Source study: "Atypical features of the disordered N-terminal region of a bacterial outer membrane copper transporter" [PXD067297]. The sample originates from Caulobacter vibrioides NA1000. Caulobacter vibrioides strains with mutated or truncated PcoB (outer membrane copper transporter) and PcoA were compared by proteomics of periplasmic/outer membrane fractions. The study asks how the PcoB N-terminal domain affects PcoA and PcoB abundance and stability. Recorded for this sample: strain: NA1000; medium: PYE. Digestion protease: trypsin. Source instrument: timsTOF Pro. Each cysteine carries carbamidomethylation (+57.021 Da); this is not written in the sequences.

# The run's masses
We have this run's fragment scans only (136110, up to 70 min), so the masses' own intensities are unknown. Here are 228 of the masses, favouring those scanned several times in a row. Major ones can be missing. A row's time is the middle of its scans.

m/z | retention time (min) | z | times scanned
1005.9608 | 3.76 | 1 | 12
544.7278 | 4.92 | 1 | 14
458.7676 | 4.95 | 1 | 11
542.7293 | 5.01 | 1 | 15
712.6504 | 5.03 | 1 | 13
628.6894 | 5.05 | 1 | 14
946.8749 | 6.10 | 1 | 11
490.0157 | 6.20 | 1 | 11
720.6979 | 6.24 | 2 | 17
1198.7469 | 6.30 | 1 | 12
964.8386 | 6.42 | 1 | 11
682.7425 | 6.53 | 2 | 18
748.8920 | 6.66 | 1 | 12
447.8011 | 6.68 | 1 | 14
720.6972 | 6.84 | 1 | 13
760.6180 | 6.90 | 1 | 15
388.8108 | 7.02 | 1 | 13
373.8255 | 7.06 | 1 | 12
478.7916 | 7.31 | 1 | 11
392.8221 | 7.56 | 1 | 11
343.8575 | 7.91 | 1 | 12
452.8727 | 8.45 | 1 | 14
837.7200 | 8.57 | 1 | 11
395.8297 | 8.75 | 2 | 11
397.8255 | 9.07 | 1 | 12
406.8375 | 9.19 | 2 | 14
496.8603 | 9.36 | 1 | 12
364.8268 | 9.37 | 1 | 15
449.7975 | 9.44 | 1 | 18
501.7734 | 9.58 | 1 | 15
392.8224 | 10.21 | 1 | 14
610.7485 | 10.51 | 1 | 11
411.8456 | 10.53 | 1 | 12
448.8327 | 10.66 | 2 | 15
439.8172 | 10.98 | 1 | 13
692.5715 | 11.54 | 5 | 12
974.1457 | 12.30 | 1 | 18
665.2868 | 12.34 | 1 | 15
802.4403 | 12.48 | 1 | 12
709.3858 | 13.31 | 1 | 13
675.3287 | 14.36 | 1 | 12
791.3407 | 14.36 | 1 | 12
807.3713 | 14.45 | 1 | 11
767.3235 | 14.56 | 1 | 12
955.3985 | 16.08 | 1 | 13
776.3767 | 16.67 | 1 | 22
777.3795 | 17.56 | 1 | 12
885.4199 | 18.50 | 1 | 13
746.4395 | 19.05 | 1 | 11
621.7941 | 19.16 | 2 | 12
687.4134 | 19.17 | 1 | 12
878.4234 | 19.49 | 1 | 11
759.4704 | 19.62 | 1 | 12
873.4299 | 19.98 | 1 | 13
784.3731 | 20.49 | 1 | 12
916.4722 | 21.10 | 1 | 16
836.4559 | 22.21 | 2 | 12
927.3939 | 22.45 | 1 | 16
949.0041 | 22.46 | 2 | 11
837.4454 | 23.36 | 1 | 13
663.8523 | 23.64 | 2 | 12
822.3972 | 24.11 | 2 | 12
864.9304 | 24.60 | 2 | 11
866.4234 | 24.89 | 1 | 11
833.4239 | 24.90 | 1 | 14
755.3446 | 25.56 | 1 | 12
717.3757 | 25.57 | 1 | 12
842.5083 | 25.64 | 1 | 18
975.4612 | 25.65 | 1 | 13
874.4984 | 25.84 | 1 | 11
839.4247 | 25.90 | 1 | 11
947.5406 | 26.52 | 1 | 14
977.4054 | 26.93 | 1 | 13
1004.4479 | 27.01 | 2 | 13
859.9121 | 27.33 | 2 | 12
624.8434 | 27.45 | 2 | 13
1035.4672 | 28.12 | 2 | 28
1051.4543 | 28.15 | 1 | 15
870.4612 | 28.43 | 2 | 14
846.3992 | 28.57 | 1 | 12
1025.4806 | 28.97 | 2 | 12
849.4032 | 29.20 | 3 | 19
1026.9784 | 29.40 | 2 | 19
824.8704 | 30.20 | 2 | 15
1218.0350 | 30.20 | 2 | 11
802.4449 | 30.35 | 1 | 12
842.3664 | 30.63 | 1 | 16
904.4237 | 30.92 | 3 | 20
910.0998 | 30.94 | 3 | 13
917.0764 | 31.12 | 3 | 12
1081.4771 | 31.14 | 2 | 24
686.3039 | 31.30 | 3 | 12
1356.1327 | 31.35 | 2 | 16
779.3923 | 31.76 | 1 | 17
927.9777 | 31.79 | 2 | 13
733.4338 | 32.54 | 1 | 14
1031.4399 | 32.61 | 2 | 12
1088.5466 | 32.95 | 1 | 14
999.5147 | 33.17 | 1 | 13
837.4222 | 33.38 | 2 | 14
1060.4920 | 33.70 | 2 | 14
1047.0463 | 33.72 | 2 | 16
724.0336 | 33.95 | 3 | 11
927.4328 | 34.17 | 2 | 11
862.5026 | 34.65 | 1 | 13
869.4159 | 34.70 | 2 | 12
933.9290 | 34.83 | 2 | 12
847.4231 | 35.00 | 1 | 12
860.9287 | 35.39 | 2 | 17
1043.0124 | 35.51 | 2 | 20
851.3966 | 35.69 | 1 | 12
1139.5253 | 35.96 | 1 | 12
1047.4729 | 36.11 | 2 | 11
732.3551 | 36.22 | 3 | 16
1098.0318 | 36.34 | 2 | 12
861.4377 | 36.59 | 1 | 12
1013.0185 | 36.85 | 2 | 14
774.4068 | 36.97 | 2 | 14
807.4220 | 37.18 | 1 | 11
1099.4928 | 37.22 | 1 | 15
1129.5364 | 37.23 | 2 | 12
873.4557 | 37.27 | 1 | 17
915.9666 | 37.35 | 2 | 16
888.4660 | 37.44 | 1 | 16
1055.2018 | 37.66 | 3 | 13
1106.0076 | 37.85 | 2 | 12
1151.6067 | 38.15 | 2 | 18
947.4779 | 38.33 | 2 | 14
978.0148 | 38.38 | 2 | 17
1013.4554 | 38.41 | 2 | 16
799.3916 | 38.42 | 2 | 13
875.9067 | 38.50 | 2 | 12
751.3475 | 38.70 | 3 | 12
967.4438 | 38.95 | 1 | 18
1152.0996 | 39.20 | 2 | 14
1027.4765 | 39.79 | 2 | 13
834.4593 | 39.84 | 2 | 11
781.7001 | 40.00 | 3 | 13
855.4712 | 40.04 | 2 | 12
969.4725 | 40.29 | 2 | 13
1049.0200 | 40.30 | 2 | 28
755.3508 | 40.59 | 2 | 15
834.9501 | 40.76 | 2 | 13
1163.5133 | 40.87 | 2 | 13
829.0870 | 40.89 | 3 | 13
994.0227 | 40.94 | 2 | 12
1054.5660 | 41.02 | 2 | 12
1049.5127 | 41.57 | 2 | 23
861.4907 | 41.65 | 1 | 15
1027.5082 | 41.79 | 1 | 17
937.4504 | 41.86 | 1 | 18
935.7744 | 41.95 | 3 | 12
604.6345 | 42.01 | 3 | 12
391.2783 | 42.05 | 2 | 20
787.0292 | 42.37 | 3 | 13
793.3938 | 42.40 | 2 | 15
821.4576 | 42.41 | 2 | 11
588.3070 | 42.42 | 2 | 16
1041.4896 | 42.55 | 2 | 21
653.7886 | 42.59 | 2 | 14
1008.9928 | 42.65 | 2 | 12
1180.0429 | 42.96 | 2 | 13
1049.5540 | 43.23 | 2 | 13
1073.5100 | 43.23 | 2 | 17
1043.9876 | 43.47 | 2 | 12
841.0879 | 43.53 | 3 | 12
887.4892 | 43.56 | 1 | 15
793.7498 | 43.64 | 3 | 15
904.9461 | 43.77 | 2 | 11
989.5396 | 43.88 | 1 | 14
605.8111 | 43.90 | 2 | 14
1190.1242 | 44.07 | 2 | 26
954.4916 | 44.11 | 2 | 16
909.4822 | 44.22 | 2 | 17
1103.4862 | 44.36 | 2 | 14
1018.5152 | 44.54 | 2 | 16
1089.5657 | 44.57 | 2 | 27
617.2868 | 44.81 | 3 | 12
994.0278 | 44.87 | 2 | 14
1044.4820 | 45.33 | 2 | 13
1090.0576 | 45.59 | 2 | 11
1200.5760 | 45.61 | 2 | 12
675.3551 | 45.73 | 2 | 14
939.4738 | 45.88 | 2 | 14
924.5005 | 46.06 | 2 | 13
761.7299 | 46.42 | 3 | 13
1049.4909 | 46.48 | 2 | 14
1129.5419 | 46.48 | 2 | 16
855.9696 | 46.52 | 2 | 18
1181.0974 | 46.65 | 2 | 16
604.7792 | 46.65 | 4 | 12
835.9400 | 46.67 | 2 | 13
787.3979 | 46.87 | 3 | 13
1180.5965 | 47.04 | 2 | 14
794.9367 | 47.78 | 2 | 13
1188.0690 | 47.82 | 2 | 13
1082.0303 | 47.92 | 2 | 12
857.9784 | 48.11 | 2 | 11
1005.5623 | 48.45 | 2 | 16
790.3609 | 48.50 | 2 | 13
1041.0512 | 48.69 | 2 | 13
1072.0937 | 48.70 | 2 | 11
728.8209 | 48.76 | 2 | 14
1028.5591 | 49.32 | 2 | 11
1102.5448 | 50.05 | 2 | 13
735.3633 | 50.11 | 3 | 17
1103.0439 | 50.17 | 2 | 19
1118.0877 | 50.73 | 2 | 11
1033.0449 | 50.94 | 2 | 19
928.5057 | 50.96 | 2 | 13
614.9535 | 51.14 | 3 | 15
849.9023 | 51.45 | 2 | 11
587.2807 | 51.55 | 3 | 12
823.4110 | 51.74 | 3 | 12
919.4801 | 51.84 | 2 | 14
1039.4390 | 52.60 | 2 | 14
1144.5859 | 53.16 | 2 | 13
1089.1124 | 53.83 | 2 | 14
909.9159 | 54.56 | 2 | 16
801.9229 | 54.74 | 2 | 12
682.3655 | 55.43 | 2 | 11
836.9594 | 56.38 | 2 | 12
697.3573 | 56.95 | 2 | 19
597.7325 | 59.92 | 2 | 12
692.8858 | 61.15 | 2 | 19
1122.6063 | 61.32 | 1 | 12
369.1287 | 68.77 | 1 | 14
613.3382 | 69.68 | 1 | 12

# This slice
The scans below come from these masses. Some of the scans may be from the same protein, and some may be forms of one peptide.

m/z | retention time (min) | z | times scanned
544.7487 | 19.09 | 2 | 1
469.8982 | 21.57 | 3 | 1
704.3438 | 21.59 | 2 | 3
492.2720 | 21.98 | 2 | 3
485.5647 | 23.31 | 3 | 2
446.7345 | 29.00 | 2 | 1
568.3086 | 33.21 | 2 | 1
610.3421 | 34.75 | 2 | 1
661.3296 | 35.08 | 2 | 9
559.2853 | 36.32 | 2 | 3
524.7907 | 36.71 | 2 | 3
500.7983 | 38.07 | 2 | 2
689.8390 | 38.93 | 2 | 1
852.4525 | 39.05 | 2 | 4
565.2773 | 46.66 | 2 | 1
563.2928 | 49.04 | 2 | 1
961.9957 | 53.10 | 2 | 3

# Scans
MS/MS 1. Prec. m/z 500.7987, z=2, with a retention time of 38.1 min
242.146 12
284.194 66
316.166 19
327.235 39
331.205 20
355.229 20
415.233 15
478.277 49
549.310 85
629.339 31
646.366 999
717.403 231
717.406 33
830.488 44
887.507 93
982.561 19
Shortlist:
1. LGLAPAFVGR	99%
Assigned peaks:
| m/z | ion |
|---|---|
| 646.37 | y6 |
| 717.40 | y7 |
| 887.51 | y9 |
| 549.31 | y5 |
| 284.19 | b3 |
| 478.28 | y4 |
| 830.49 | y8 |
| 327.24 | a4 |
| 629.34 | y6-NH3 |
| 331.21 | y3 |
| 355.23 | b4 |
| 316.17 | internal-PAF |
| 415.23 | internal-PAFV |

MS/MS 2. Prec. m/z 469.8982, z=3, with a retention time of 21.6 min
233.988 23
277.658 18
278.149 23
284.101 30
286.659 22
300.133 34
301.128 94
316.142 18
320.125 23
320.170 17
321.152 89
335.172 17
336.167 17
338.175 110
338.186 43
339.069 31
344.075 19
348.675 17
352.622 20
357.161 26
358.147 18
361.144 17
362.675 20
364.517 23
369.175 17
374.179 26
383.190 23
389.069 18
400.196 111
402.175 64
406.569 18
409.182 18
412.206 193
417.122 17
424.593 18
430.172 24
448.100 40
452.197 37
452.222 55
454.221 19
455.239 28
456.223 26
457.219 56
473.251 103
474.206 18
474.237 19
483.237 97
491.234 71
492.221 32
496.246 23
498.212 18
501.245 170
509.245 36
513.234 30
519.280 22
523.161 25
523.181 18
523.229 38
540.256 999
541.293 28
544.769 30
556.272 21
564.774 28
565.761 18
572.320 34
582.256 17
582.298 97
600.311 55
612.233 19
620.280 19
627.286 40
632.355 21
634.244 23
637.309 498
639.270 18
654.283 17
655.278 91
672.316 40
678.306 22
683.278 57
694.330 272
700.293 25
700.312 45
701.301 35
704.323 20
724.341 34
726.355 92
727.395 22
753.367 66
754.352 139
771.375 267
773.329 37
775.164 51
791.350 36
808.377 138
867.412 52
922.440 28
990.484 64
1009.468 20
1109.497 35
Shortlist:
1. VYHTVNGPAMYR	99%
Assigned peaks:
| m/z | ion |
|---|---|
| 540.26 | y4 |
| 637.31 | y5 |
| 694.33 | y6 |
| 771.38 | b7 |
| 501.25 | b4 |
| 754.35 | b7-NH3 |
| 808.38 | y7 |
| 400.20 | b3 |
| 473.25 | a4 |
| 483.24 | b4-H2O |
| 582.30 | b5-H2O |
| 301.13 | internal-YH |
| 321.15 | y2-NH3 |
| 753.37 | b7-H2O |
| 990.48 | y9-H2O |
| 402.18 | internal-YHT |
| 600.31 | b5 |
| 452.22 | internal-HTVN |
| 523.23 | y4-NH3 |
| 452.20 | y3-NH3 |
| 791.35 | y7-NH3 |
| 572.32 | a5 |
| 922.44 | b9-NH3 |
| 620.28 | y5-NH3 |
| 454.22 | y8^2+ |
| 320.17 | y2-H2O |
| 348.68 | b6-H2O^2+ |

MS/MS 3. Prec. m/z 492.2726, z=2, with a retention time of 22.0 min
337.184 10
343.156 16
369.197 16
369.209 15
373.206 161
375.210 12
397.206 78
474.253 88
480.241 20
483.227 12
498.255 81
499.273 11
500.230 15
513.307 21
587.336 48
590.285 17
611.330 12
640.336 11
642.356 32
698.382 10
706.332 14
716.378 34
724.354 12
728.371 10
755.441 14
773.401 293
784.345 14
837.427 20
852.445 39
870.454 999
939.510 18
Shortlist:
1. IPGEITPEK	99%
Assigned peaks:
| m/z | ion |
|---|---|
| 870.45 | y8 |
| 773.40 | y7 |
| 373.21 | y3 |
| 474.25 | y4 |
| 498.26 | internal-PGEIT |
| 397.21 | b4 |
| 587.34 | y5 |
| 852.45 | y8-H2O |
| 716.38 | y6 |
| 837.43 | b8 |
| 369.21 | a4 |
| 611.33 | b6 |

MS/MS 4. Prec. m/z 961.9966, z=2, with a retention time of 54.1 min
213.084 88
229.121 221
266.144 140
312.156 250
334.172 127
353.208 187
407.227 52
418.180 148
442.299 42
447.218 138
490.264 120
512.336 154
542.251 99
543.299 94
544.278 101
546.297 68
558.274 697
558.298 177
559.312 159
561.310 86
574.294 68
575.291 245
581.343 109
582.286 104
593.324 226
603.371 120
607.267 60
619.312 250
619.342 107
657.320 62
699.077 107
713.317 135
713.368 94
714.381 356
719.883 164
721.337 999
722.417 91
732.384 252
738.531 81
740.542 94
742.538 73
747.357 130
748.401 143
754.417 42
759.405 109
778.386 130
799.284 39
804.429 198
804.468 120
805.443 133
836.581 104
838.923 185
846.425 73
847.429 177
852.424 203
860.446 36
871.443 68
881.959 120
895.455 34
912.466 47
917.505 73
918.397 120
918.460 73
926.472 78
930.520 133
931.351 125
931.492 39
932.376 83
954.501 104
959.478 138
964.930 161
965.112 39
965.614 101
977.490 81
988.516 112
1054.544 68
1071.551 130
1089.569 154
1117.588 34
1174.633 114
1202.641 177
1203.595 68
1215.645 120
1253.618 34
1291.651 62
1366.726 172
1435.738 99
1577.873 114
Shortlist:
1. IEGATFLAQGTLYPDVVE	80%
2. none of these	20%
Assigned peaks:
| m/z | ion |
|---|---|
| 721.34 | y6 |
| 558.27 | y5 |
| 714.38 | b7-H2O |
| 732.38 | b7 |
| 312.16 | internal-PDV |
| 619.31 | b6 |
| 229.12 | y2-H2O |
| 1202.64 | b12 |
| 1089.57 | b11 |
| 1071.55 | b11-H2O |
| 988.52 | b10 |
| 931.49 | b9 |

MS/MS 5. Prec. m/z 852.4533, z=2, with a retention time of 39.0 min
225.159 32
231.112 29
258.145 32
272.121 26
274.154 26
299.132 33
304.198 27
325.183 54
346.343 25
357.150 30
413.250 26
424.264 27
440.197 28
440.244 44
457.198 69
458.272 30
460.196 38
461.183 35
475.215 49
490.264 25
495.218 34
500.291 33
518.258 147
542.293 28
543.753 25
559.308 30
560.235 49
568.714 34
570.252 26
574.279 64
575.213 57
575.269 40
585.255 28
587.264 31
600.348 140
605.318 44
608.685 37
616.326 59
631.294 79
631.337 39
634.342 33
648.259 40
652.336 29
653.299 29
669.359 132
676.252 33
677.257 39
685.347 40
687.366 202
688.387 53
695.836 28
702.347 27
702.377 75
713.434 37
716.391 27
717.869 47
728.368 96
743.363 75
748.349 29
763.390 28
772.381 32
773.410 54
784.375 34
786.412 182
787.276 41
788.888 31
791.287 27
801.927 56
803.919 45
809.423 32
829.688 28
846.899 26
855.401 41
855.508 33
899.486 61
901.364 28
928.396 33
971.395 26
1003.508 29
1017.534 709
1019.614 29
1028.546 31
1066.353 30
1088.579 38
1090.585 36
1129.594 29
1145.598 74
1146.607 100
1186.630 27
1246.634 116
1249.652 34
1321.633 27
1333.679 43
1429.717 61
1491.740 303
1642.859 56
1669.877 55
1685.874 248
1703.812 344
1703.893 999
Shortlist:
1. VIGTSTGAPFAAIANDAK	99%
Assigned peaks:
| m/z | ion |
|---|---|
| 1703.89 | precursor |
| 1017.53 | y10 |
| 1491.74 | y16 |
| 687.37 | b8 |
| 518.26 | y5 |
| 669.36 | b8-H2O |
| 1246.63 | y13 |
| 1146.61 | y12 iso1 |
| 702.38 | y7 |
| 1145.60 | y12 |
| 616.33 | b7 |
| 773.41 | y8 |
| 717.87 | y15^2+ |
| 440.24 | b5-H2O |
| 1333.68 | y14 |
| 685.35 | y7-NH3 |
| 631.34 | y6 |
| 1088.58 | y11 |
| 559.31 | b6 |
| 1186.63 | b13 |

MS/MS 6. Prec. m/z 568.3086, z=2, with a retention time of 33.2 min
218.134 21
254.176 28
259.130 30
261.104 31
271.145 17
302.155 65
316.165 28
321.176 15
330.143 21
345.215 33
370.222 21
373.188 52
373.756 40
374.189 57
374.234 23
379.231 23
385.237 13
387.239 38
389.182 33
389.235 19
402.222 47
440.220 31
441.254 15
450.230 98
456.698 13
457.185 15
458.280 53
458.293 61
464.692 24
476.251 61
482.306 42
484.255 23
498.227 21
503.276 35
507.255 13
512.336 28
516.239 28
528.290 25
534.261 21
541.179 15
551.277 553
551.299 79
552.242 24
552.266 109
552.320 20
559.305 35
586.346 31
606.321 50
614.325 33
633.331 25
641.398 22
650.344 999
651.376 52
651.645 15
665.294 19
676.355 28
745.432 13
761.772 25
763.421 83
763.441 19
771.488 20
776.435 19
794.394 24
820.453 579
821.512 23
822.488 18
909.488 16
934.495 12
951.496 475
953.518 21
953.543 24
Shortlist:
1. ALMGLVTSSTR	99%
Assigned peaks:
| m/z | ion |
|---|---|
| 650.34 | y6 |
| 820.45 | y8 |
| 551.28 | y5 |
| 951.50 | y9 |
| 450.23 | y4 |
| 302.16 | internal-LMG |
| 476.25 | y9^2+ |
| 373.19 | b4 |
| 402.22 | y8-NH3^2+ |
| 559.31 | precursor-H2O^2+ |
| 316.17 | b3 |
| 633.33 | y6-NH3 |
| 534.26 | y5-NH3 |
| 763.44 | y7 |
| 745.43 | y7-H2O |

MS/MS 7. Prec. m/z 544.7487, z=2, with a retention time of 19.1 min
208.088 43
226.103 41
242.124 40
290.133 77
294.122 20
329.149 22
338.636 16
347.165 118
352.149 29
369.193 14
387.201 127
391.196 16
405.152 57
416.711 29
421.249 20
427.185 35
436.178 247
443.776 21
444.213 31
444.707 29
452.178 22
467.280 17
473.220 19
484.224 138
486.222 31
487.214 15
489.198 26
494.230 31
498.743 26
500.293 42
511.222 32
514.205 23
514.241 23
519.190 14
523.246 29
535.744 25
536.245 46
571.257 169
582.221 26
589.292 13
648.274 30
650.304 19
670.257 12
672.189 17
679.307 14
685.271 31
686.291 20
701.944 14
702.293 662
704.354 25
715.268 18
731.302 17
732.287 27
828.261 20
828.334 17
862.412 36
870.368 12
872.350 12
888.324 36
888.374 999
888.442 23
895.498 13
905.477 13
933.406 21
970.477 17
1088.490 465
Shortlist:
1. TVWMSHGDR	99%
Assigned peaks:
| m/z | ion |
|---|---|
| 888.37 | y7 |
| 702.29 | y6 |
| 1088.49 | precursor |
| 436.18 | y7-NH3^2+ |
| 571.26 | y5 |
| 484.22 | y4 |
| 387.20 | b3 |
| 347.17 | y3 |
| 494.23 | y8^2+ |
| 685.27 | y6-NH3 |
| 535.74 | precursor-H2O^2+ |
| 369.19 | b3-H2O |
| 870.37 | y7-H2O |

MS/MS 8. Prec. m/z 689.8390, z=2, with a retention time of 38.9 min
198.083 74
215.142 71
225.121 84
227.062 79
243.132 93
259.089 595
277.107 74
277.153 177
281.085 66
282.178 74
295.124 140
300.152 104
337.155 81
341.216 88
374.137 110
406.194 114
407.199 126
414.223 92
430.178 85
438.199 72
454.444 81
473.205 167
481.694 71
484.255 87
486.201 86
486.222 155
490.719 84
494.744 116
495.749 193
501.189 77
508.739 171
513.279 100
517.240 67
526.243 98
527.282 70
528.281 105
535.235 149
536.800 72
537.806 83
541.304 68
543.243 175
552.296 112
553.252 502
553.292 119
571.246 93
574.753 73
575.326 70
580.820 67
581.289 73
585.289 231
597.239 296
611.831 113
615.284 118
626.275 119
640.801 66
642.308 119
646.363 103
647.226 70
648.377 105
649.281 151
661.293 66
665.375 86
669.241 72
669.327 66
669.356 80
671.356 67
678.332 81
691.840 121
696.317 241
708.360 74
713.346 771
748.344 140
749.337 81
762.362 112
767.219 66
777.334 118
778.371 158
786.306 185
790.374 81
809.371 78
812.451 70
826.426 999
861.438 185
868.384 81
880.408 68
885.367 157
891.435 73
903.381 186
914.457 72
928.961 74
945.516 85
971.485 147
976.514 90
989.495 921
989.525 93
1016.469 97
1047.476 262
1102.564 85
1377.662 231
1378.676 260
Shortlist:
1. VLQDADAIYLEE	99%
Assigned peaks:
| m/z | ion |
|---|---|
| 826.43 | b8 |
| 989.50 | b9 |
| 713.35 | b7 |
| 259.09 | y2-H2O |
| 553.25 | y4 |
| 1378.68 | precursor |
| 696.32 | b7-NH3 |
| 535.24 | y4-H2O |
| 971.49 | b9-H2O |
| 642.31 | b6 |
| 406.19 | internal-YLE |
| 341.22 | b3 |
| 1102.56 | b10 |
| 277.11 | y2 |
| 527.28 | b5 |

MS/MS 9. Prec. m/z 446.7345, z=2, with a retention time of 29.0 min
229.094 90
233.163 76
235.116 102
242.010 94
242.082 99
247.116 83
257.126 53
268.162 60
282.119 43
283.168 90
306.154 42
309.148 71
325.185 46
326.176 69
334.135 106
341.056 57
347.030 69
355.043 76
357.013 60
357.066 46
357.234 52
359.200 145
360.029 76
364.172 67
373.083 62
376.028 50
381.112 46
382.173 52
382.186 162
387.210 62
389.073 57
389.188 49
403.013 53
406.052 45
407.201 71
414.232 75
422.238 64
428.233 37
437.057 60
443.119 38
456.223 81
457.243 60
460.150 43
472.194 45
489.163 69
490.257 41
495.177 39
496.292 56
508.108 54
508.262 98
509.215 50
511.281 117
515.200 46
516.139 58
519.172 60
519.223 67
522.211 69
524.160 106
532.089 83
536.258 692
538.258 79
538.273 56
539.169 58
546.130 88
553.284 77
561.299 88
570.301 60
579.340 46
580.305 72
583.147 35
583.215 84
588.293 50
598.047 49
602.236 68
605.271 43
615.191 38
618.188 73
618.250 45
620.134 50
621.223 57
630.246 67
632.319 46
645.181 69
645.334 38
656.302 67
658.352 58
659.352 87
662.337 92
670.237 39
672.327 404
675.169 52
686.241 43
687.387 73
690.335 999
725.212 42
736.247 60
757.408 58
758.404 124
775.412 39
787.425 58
Shortlist:
1. HPFPGPGLA	95%
Assigned peaks:
| m/z | ion |
|---|---|
| 690.34 | b7 |
| 536.26 | b5 |
| 672.33 | b7-H2O |
| 382.19 | b3 |
| 511.28 | y6 |
| 235.12 | b2 |
| 508.26 | a5 |
| 662.34 | a7 |
| 414.23 | y5 |
| 364.17 | b3-H2O |
| 422.24 | internal-PGPGL |
| 268.16 | internal-PGL |
| 658.35 | y7 |
| 325.19 | internal-GPGL |

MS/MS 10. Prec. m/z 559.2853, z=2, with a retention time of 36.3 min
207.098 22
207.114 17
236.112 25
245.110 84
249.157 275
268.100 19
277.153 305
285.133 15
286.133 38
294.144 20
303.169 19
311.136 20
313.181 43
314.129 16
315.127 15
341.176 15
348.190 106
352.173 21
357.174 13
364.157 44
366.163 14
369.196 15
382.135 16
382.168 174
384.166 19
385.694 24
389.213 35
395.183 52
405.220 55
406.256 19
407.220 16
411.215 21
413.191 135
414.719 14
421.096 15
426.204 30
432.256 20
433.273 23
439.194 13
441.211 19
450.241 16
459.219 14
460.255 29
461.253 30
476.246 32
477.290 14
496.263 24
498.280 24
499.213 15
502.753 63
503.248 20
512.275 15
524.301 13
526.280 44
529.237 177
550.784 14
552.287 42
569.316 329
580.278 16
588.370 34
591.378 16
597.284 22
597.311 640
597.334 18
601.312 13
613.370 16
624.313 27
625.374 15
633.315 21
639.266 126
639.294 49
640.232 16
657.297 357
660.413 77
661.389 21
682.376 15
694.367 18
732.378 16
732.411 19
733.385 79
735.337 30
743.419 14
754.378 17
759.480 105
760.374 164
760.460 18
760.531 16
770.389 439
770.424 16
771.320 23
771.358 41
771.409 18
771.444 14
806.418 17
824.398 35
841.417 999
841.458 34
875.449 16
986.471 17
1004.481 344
Shortlist:
1. IYALQFHPE	99%
Assigned peaks:
| m/z | ion |
|---|---|
| 841.42 | y7 |
| 770.39 | y6 |
| 657.30 | y5 |
| 1004.48 | y8 |
| 277.15 | b2 |
| 249.16 | a2 |
| 529.24 | y4 |
| 382.17 | y3 |
| 413.19 | internal-QFH |
| 348.19 | b3 |
| 245.11 | y2 |
| 502.75 | y8^2+ |
| 639.29 | y5-H2O |
| 364.16 | y3-H2O |
| 824.40 | y7-NH3 |
| 476.25 | internal-YALQ |
| 460.26 | internal-ALQF |
| 385.69 | y6^2+ |
| 986.47 | y8-H2O |
| 285.13 | internal-FH |
| 550.78 | precursor-NH3^2+ |

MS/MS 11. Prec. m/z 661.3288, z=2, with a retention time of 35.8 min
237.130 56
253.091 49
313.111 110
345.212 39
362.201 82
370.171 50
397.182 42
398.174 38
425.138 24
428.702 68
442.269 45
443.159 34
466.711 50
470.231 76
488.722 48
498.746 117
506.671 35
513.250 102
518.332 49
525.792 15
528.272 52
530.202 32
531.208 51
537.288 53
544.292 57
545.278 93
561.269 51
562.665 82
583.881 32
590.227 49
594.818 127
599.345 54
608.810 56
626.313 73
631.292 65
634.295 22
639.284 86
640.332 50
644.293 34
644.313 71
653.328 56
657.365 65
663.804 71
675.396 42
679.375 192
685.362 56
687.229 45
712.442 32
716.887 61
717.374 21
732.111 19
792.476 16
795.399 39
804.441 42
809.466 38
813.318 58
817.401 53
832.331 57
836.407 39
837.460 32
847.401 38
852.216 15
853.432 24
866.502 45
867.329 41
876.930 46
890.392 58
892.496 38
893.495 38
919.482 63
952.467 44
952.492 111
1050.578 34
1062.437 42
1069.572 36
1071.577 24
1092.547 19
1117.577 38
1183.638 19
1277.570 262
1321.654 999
Shortlist:
1. DHYNIPLVHVD	80%
2. none of these	20%
Assigned peaks:
| m/z | ion |
|---|---|
| 1321.65 | precursor |
| 679.38 | y6 |
| 594.82 | b10^2+ |
| 952.49 | b8 |
| 545.28 | b9^2+ |
| 370.17 | y3 |
| 253.09 | b2 |
| 836.41 | b7-NH3 |
| 1069.57 | y9 |
| 530.20 | b4 |
| 853.43 | b7 |
| 792.48 | y7 |

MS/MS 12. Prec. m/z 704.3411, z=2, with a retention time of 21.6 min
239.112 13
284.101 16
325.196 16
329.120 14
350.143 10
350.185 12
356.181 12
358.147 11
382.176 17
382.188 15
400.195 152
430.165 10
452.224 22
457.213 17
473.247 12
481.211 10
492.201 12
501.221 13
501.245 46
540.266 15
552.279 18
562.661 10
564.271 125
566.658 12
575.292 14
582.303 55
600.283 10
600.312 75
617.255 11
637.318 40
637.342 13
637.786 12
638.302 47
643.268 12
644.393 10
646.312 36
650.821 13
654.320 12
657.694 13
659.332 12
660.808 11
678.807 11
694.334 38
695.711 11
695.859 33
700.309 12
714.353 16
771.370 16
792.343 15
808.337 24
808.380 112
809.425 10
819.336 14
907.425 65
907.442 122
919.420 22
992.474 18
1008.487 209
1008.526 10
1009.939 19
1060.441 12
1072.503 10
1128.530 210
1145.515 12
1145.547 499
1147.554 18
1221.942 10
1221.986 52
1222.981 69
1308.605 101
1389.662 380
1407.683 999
The same neutral mass as scan 2, at another charge and at about the same time. Shared peaks include scan 2's b3, b4, b5, b7, y4, y5, y6 and y7.
Shortlist:
1. VYHTVNGPAMYR	99%
Assigned peaks:
| m/z | ion |
|---|---|
| 1407.68 | precursor |
| 1145.55 | y10 |
| 1128.53 | y10-NH3 |
| 1008.49 | y9 |
| 400.20 | b3 |
| 564.27 | y10-H2O^2+ |
| 907.44 | y8 |
| 808.38 | y7 |
| 1308.61 | y11 |
| 600.31 | b5 |
| 582.30 | b5-H2O |
| 501.25 | b4 |
| 637.32 | y5 |
| 694.33 | y6 |
| 452.22 | internal-HTVN |
| 771.37 | b7 |
| 714.35 | b6 |
| 382.19 | b3-H2O |
| 540.27 | y4 |
| 239.11 | internal-HT |
| 473.25 | a4 |

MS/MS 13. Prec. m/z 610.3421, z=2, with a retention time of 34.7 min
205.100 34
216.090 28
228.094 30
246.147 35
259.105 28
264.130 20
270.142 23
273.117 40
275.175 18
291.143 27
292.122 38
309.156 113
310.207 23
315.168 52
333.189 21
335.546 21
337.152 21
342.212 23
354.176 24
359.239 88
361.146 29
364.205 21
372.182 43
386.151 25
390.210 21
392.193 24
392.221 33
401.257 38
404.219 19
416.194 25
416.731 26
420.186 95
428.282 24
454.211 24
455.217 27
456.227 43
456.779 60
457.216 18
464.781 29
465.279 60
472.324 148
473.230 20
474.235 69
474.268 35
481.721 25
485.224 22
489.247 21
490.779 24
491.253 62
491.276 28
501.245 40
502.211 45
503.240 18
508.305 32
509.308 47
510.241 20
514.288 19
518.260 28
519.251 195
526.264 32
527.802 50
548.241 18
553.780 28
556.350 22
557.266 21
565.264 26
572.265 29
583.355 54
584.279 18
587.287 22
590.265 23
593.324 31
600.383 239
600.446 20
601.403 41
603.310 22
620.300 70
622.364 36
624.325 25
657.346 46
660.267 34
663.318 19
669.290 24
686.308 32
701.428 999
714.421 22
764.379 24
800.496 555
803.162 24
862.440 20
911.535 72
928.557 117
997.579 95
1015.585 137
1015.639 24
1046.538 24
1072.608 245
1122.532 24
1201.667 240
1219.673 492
Shortlist:
1. FGSQVTQLIAR	99%
Assigned peaks:
| m/z | ion |
|---|---|
| 701.43 | y6 |
| 800.50 | y7 |
| 1219.67 | precursor |
| 1072.61 | y10 |
| 600.38 | y5 |
| 519.25 | b5 |
| 472.32 | y4 |
| 1015.59 | y9 |
| 928.56 | y8 |
| 420.19 | b4 |
| 997.58 | y9-H2O |
| 359.24 | y3 |
| 911.54 | y8-NH3 |
| 620.30 | b6 |
| 583.36 | y5-NH3 |
| 315.17 | internal-SQV |
| 527.80 | y10-H2O^2+ |
| 273.12 | internal-GSQ |
| 501.25 | b5-H2O |
| 205.10 | b2 |
| 464.78 | y8^2+ |
| 392.19 | a4 |
| 342.21 | y3-NH3 |
| 264.13 | a3 |

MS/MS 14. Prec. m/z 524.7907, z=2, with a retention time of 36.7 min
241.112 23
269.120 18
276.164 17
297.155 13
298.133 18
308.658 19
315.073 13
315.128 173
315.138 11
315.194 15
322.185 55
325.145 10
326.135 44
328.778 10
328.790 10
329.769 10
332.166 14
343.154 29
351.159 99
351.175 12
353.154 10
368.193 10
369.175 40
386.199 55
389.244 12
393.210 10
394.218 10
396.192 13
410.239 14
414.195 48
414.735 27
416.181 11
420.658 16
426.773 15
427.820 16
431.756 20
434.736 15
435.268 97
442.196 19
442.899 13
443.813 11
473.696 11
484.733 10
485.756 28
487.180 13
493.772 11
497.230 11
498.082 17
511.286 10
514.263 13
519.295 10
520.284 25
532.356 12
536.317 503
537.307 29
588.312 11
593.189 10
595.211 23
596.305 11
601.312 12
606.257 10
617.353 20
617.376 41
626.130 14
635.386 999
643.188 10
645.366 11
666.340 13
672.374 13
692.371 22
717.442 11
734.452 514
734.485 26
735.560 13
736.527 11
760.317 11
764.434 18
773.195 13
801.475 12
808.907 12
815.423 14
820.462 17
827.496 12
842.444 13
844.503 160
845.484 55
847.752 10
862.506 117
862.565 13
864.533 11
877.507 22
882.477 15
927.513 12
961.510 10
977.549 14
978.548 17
Shortlist:
1. ADQVVTLFR	99%
Assigned peaks:
| m/z | ion |
|---|---|
| 635.39 | y5 |
| 734.45 | y6 |
| 536.32 | y4 |
| 315.13 | b3 |
| 844.50 | y7-H2O |
| 862.51 | y7 |
| 435.27 | y3 |
| 322.19 | y2 |
| 845.48 | y7-NH3 |
| 386.20 | a4 |
| 414.20 | b4 |
| 617.38 | y5-H2O |
| 431.76 | y7^2+ |
| 977.55 | y8 |
| 396.19 | b4-H2O |
| 596.31 | b6-H2O |
| 519.30 | y4-NH3 |

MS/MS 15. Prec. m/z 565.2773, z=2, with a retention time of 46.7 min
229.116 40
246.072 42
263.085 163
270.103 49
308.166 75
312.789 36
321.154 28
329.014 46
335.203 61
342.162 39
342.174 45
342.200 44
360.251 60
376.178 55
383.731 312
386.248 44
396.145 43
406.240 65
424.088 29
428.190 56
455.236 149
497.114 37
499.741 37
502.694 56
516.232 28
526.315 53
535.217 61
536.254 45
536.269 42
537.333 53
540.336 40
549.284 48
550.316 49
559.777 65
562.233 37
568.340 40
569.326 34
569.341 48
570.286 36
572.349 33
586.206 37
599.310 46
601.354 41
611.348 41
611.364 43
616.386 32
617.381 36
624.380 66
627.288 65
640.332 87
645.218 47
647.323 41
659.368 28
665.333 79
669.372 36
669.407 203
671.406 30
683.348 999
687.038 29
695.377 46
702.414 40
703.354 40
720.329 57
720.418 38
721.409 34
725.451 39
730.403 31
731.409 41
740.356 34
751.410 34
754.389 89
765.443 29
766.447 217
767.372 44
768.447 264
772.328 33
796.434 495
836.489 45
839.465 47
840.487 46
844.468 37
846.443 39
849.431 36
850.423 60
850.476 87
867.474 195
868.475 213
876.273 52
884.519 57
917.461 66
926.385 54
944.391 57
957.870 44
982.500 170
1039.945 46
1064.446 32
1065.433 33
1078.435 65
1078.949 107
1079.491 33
Shortlist:
1. FHIGLEGIED	45%
2. none of these	55%
Assigned peaks:
| m/z | ion |
|---|---|
| 868.48 | b8 iso1 |
| 867.47 | b8 |
| 982.50 | y9 |
| 263.09 | y2 |
| 455.24 | b4 |
| 754.39 | b7 |
| 376.18 | y3 |
| 550.32 | b5-H2O |
| 562.23 | y5 |

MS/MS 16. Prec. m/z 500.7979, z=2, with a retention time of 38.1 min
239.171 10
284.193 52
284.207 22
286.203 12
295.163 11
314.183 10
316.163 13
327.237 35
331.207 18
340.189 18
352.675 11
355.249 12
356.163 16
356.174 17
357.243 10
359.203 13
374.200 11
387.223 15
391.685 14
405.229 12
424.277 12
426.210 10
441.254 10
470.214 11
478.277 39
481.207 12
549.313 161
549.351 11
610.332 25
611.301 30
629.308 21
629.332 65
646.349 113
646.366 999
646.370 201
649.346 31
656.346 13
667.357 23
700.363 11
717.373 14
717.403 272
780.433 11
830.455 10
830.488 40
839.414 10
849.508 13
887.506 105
The same precursor as scan 1 and at about the same time. Shared peaks include that scan's b3, y3, y4, y5, y6, y7, y8 and y9.
Shortlist:
1. LGLAPAFVGR	99%
Assigned peaks:
| m/z | ion |
|---|---|
| 646.37 | y6 |
| 717.40 | y7 |
| 549.31 | y5 |
| 887.51 | y9 |
| 629.33 | y6-NH3 |
| 284.19 | b3 |
| 830.49 | y8 |
| 478.28 | y4 |
| 331.21 | y3 |
| 316.16 | internal-PAF |
| 359.20 | y7^2+ |
| 314.18 | y3-NH3 |

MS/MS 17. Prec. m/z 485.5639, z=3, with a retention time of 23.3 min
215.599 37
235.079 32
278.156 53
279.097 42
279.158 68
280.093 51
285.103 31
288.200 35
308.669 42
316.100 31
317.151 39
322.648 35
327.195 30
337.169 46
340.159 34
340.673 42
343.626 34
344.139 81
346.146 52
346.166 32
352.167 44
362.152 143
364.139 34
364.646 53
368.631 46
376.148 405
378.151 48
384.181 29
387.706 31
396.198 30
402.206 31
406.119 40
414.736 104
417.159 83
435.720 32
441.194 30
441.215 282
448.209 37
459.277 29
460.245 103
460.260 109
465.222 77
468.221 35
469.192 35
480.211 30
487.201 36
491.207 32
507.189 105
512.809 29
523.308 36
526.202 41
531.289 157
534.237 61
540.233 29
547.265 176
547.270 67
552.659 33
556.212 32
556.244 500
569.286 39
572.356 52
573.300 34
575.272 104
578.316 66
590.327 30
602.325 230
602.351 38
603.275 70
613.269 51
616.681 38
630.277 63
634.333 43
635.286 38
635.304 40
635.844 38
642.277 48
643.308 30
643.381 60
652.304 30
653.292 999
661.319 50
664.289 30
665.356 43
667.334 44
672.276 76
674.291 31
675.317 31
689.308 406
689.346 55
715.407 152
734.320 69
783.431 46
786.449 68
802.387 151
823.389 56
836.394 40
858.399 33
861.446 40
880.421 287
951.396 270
Shortlist:
1. SHHNVGGLPDYMK	99%
Assigned peaks:
| m/z | ion |
|---|---|
| 653.29 | y5 |
| 556.24 | y4 |
| 689.31 | b7 |
| 376.15 | internal-PDY |
| 880.42 | y8 |
| 441.22 | y3 |
| 802.39 | b8 |
| 362.15 | b3 |
| 507.19 | internal-PDYM |
| 575.27 | b5 |
| 672.28 | b7-NH3 |
| 547.27 | y10^2+ |
| 823.39 | y7 |
| 278.16 | y2 |
| 635.29 | y5-H2O |
| 675.32 | y12-H2O^2+ |

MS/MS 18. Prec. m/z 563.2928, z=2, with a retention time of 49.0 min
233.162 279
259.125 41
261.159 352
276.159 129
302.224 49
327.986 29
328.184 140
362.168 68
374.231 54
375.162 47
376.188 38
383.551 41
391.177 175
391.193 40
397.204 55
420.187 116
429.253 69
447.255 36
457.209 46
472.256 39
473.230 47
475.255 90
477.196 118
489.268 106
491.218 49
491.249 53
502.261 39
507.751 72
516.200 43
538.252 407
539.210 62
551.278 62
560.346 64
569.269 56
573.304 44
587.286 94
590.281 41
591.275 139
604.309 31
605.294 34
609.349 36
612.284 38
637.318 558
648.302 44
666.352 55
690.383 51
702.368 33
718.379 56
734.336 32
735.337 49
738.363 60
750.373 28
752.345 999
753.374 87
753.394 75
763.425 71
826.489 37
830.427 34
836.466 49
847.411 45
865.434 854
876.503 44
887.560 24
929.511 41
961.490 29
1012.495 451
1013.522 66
Shortlist:
1. LFIDVFDKE	99%
Assigned peaks:
| m/z | ion |
|---|---|
| 752.35 | y6 |
| 865.43 | y7 |
| 637.32 | y5 |
| 1012.50 | y8 |
| 538.25 | y4 |
| 261.16 | b2 |
| 233.16 | a2 |
| 391.18 | y3 |
| 328.18 | internal-IDV |
| 276.16 | y2 |
| 477.20 | internal-DVFD |
| 489.27 | b4 |
| 475.26 | internal-FIDV |
| 362.17 | internal-DVF |
| 847.41 | y7-H2O |
| 259.13 | y2-NH3 |
| 376.19 | internal-FID |
| 734.34 | y6-H2O |
| 961.49 | b8-NH3 |

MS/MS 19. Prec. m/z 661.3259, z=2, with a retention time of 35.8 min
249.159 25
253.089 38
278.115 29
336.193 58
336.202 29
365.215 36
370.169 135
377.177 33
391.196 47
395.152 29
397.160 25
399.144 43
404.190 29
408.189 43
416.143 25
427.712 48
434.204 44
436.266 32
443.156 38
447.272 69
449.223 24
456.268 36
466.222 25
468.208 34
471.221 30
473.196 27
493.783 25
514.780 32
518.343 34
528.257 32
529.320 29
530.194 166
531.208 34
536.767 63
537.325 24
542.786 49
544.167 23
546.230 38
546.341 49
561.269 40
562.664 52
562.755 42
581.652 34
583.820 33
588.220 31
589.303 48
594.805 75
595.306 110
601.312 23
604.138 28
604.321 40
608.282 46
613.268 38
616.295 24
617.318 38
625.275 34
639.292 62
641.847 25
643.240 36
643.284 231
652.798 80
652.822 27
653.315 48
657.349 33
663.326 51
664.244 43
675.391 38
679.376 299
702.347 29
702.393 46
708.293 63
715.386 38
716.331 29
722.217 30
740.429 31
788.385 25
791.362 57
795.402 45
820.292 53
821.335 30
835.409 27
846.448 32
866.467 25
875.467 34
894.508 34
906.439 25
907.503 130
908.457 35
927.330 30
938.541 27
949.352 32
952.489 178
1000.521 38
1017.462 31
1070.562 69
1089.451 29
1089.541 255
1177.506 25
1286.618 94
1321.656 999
Shortlist:
1. DHYNIPLVHVD	95%
Assigned peaks:
| m/z | ion |
|---|---|
| 679.38 | y6 |
| 1089.54 | b9 |
| 643.28 | b5 |
| 952.49 | b8 |
| 530.19 | b4 |
| 370.17 | y3 |
| 595.31 | y10-NH3^2+ |
| 594.81 | b10^2+ |
| 536.77 | b9-NH3^2+ |
| 391.20 | internal-YNI |
| 253.09 | b2 |
| 625.28 | b5-H2O |
| 528.26 | internal-HYNI |
| 336.20 | internal-VHV |
| 652.82 | precursor-NH3^2+ |
| 835.41 | b7-H2O |

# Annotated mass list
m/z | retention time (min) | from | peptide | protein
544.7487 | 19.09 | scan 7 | TVWMSHGDR | guaA
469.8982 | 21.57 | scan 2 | VYHTVNGPAMYR | guaA
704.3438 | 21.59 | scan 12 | VYHTVNGPAMYR | guaA
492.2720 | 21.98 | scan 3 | IPGEITPEK | guaA
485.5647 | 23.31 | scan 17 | SHHNVGGLPDYMK | guaA
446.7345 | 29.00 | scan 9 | HPFPGPGLA | guaA
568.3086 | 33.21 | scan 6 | ALMGLVTSSTR | Cystathionine beta-lyase (A0A0H3C825)
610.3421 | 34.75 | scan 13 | FGSQVTQLIAR | guaA
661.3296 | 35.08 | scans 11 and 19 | DHYNIPLVHVD | guaA
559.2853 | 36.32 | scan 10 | IYALQFHPE | guaA
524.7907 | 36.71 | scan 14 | ADQVVTLFR | guaA
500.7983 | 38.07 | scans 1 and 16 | LGLAPAFVGR | guaA
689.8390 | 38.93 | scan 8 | VLQDADAIYLEE | guaA
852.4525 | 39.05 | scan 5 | VIGTSTGAPFAAIANDAK | guaA
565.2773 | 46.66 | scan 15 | FHIGLEGIED (only a guess) | Cystathionine beta-lyase (A0A0H3C825), if the peptide is right
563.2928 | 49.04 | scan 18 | LFIDVFDKE | guaA
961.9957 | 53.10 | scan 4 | IEGATFLAQGTLYPDVVE (uncertain) | guaA, if the peptide is right

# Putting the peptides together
- Scans 1, 2, 3, 5, 7, 8, 9, 10, 12, 13, 14, 16, 17, 18 and 19: 13 peptides of GMP synthase [glutamine-hydrolyzing] (guaA, B8GVI7). These scans cover residues 15-25, 133-141, 151-168, 170-190, 265-284, 309-317, 352-364, 386-404, 407-415 and 418-429 of its 520 residues. Scans 4 and 11 may belong here too.